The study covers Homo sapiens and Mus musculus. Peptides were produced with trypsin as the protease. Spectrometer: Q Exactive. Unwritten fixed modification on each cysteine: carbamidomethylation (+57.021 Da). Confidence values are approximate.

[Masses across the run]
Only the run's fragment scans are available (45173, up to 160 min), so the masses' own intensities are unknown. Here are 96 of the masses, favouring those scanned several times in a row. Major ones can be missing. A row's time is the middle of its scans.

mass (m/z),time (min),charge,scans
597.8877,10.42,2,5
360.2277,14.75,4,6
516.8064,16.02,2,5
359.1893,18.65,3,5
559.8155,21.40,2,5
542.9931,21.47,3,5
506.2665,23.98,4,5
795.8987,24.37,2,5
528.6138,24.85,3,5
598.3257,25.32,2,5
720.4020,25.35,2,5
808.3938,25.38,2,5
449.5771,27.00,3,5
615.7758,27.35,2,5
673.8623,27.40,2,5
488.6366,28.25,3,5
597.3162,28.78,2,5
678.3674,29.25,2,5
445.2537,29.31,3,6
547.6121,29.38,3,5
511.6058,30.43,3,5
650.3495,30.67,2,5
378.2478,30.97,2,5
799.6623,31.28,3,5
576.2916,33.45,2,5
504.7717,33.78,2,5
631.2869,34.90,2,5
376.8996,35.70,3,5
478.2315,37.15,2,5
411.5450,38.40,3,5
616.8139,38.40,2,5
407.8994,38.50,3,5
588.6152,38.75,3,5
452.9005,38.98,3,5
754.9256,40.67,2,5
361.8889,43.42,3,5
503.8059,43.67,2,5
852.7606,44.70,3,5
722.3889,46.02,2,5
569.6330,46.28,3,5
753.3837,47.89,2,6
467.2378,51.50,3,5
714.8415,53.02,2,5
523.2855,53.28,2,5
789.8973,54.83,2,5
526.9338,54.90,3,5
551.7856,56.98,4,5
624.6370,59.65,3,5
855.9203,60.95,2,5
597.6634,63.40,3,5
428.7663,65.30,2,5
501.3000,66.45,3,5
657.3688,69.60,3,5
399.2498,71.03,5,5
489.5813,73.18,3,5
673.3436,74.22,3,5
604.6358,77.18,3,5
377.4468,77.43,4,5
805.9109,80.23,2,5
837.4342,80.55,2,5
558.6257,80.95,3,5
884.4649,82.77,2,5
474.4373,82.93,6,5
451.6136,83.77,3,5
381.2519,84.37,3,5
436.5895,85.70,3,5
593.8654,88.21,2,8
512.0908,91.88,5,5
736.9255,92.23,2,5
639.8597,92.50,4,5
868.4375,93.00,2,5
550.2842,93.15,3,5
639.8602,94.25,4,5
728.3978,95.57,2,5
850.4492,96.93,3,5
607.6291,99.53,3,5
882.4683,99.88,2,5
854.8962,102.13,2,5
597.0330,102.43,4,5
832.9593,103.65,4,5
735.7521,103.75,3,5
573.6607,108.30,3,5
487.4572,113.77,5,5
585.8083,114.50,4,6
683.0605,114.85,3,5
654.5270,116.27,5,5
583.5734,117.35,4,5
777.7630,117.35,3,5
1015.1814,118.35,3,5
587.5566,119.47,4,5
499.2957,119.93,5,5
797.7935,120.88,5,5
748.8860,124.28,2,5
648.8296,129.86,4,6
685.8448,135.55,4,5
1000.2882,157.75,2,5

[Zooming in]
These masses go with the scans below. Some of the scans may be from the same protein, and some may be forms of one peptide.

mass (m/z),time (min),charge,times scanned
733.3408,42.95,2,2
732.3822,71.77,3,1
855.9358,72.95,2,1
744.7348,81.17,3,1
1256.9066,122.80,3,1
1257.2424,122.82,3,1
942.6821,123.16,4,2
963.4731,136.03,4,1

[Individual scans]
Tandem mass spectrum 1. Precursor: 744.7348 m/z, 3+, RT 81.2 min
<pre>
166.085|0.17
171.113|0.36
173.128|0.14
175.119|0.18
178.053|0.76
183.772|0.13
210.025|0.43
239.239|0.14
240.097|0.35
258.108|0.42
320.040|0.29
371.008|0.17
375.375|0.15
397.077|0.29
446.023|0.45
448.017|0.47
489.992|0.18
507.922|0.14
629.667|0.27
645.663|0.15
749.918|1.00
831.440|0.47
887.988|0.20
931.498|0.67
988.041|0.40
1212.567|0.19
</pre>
Assigned peaks: y13++ = 749.918; y15++ = 887.988; y16++ = 931.498; y17++ = 988.041; b2+ = 258.108; b7+ = 831.440; b2-H2O+ = 240.097
What it could be:
1. EQISLYPEVKGEIARKDEK 90%
From: NADH dehydrogenase [ubiquinone] 1 alpha subcomplex assembly factor 4 (NDUFAF4, Q9P032)

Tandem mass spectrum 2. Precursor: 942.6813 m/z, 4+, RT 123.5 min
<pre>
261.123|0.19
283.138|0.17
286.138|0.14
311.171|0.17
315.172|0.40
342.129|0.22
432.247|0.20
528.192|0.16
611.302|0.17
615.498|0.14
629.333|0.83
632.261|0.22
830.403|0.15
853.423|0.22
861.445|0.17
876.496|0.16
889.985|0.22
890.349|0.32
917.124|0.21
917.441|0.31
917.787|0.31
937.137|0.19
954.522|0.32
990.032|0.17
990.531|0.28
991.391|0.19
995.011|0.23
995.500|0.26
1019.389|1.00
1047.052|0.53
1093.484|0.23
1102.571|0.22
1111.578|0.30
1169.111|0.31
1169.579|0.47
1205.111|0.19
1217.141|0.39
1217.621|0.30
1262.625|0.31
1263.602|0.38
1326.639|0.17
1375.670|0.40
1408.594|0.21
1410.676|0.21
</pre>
Assigned peaks: y6+ = 629.333; y6++ = 315.172; y12+++ = 432.247; y16++ = 889.985; y17++ = 954.522; y18++ = 990.032; y19++ = 1047.052; y20++ = 1111.578; y24++ = 1326.639; y25+++ = 917.124; b6+ = 632.261; b8+ = 890.349; b9+ = 1019.389; b25++ = 1408.594; y20-H2O++ = 1102.571; a9+ = 991.391; int. PED = 342.129; int. PEDAD = 528.192; y18++ 13C = 990.531
What it could be:
1. SRTGDDEEEPEDADENAEEELLRGEPLLPAGTQR 90%
From: Putative GTP-binding protein 6 (GTPBP6, O43824)

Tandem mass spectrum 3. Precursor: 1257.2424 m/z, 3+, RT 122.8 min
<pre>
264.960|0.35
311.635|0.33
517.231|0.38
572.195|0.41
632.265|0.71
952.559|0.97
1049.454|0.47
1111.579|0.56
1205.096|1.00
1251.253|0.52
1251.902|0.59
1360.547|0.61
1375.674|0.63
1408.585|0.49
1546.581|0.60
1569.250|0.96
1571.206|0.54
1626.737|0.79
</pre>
Assigned peaks: y9+ = 952.559; y20++ = 1111.579; b6+ = 632.265; b14+ = 1546.581; b25++ = 1408.585
What it could be:
1. SRTGDDEEEPEDADENAEEELLRGEPLLPAGTQR at M+2 55%
From: Putative GTP-binding protein 6 (GTPBP6, O43824), if the peptide is right

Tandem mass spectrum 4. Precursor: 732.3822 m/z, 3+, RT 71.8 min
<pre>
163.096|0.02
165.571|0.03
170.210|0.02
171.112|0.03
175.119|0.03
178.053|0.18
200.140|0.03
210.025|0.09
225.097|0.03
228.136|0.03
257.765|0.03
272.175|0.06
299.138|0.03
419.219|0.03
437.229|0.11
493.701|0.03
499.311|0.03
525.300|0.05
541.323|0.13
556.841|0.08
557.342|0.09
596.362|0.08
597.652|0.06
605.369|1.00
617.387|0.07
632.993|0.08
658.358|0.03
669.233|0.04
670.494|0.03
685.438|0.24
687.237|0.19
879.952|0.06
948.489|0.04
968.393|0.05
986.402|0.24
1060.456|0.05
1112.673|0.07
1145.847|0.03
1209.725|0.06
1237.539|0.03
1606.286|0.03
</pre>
Assigned peaks: y6+ = 685.438; y10+ = 1112.673; y10++ = 556.841; y11+ = 1209.725; y11++ = 605.369; y16++ = 879.952; y17++ = 948.489; b3+ = 437.229; b8+ = 986.402; b8++ = 493.701; y9-H2O++ = 499.311; y11-H2O++ = 596.362; b3-H2O+ = 419.219; b8-H2O+ = 968.393; a2+ = 272.175; int. HS = 225.097; int. PPTTK = 525.300; y10++ 13C = 557.342
What it could be:
1. WLHSMTDDPPTTKPLTARK 90%
From: NADH dehydrogenase [ubiquinone] 1 alpha subcomplex subunit 12 (NDUFA12, Q9UI09)

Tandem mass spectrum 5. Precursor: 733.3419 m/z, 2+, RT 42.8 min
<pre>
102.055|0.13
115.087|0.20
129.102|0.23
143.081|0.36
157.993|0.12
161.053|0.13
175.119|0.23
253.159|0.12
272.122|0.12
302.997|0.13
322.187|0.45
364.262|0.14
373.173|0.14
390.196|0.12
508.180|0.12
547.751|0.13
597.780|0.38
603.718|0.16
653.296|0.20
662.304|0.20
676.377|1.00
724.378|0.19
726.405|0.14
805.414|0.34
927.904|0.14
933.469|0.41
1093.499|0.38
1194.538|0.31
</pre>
Assigned peaks: y1+ = 175.119; y2+ = 322.187; y5+ = 676.377; y6+ = 805.414; y7+ = 933.469; y8+ = 1093.499; y9+ = 1194.538; y9++ = 597.780; y10++ = 662.304; b2+ = 143.081; b3+ = 272.122; b4+ = 373.173; y10-H2O++ = 653.296; a2+ = 115.087; immonium E = 102.055
What it could be:
1. AAETCQEPKEFR 99%
From: NADH dehydrogenase [ubiquinone] 1 alpha subcomplex assembly factor 4 (NDUFAF4, Q9P032)

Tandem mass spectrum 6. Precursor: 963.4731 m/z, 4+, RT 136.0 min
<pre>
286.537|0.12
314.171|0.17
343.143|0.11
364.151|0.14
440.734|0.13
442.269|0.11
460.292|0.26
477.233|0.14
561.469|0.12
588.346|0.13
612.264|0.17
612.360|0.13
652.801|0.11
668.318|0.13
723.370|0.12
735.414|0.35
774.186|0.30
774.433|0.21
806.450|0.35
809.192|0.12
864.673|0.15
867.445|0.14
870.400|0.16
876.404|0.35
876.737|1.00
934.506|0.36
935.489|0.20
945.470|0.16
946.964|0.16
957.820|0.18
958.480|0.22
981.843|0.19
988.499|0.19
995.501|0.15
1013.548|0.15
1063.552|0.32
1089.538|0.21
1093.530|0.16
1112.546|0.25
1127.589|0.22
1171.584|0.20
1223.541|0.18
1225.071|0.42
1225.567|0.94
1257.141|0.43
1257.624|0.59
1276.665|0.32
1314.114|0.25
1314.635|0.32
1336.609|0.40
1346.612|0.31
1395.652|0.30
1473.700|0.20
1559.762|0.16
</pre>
Assigned peaks: y4+ = 460.292; y5+ = 588.346; y6+ = 735.414; y7+ = 806.450; y8+ = 934.506; y9+ = 1063.552; y11+ = 1276.665; y22++ = 1257.141; b10+ = 1223.541; b10++ = 612.264; b11+ = 1336.609; parent-H2O++++ = 958.480; int. EAI = 314.171; int. KEAI = 442.269
What it could be:
1. AQAWCYSKNNIPYFETSAKEAINVEQAFQTIAR at M+2 90%
From: Ras-related protein Rab-7a (RAB7A, P51149)

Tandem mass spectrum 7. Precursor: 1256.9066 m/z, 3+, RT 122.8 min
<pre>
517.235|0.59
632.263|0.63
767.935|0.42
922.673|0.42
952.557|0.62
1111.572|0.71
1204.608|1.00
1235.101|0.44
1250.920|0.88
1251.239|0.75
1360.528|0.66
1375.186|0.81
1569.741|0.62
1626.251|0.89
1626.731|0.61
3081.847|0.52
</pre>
Assigned peaks: y9+ = 952.557; y20++ = 1111.572; y22++ = 1204.608; y25++ = 1375.186; y29++ = 1626.251; b5+ = 517.235; b6+ = 632.263; b12+ = 1360.528; parent-NH3+++ = 1250.920
What it could be:
1. SRTGDDEEEPEDADENAEEELLRGEPLLPAGTQR at M+1 60%
From: Putative GTP-binding protein 6 (GTPBP6, O43824), if the peptide is right

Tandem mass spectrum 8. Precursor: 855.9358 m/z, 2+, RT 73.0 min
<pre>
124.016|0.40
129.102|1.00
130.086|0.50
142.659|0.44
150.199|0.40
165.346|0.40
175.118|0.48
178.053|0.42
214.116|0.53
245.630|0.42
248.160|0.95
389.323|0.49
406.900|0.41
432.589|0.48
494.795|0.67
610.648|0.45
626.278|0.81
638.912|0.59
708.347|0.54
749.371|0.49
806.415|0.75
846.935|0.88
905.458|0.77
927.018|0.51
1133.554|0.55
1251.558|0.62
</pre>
Assigned peaks: y2+ = 248.160; y8+ = 905.458; y10+ = 1133.554; y13++ = 749.371; b2+ = 214.116; b7+ = 806.415; b11+ = 1251.558; b11++ = 626.278; y1-H2O+ = 129.102; y1-NH3+ = 130.086; parent-H2O++ = 846.935
What it could be:
1. VNLNHEVSNEDVLTK 90%
From: FAST kinase domain-containing protein 2, mitochondrial (FASTKD2, Q9NYY8)

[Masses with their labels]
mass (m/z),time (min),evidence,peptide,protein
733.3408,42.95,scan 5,AAETCQEPKEFR,NDUFAF4
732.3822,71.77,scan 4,WLHSMTDDPPTTKPLTARK,NDUFA12
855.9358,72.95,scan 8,VNLNHEVSNEDVLTK,FASTKD2
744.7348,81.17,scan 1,EQISLYPEVKGEIARKDEK,NDUFAF4
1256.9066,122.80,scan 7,SRTGDDEEEPEDADENAEEELLRGEPLLPAGTQR at M+1 (uncertain),"GTPBP6, if the peptide is right"
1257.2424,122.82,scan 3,SRTGDDEEEPEDADENAEEELLRGEPLLPAGTQR at M+2 (uncertain),"GTPBP6, if the peptide is right"
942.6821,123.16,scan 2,SRTGDDEEEPEDADENAEEELLRGEPLLPAGTQR,GTPBP6
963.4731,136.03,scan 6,AQAWCYSKNNIPYFETSAKEAINVEQAFQTIAR at M+2,RAB7A

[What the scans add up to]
- Scans 1 and 5: 2 peptides of NADH dehydrogenase [ubiquinone] 1 alpha subcomplex assembly factor 4 (NDUFAF4, Q9P032). These scans cover residues 42-60 and 83-94 of its 175 residues.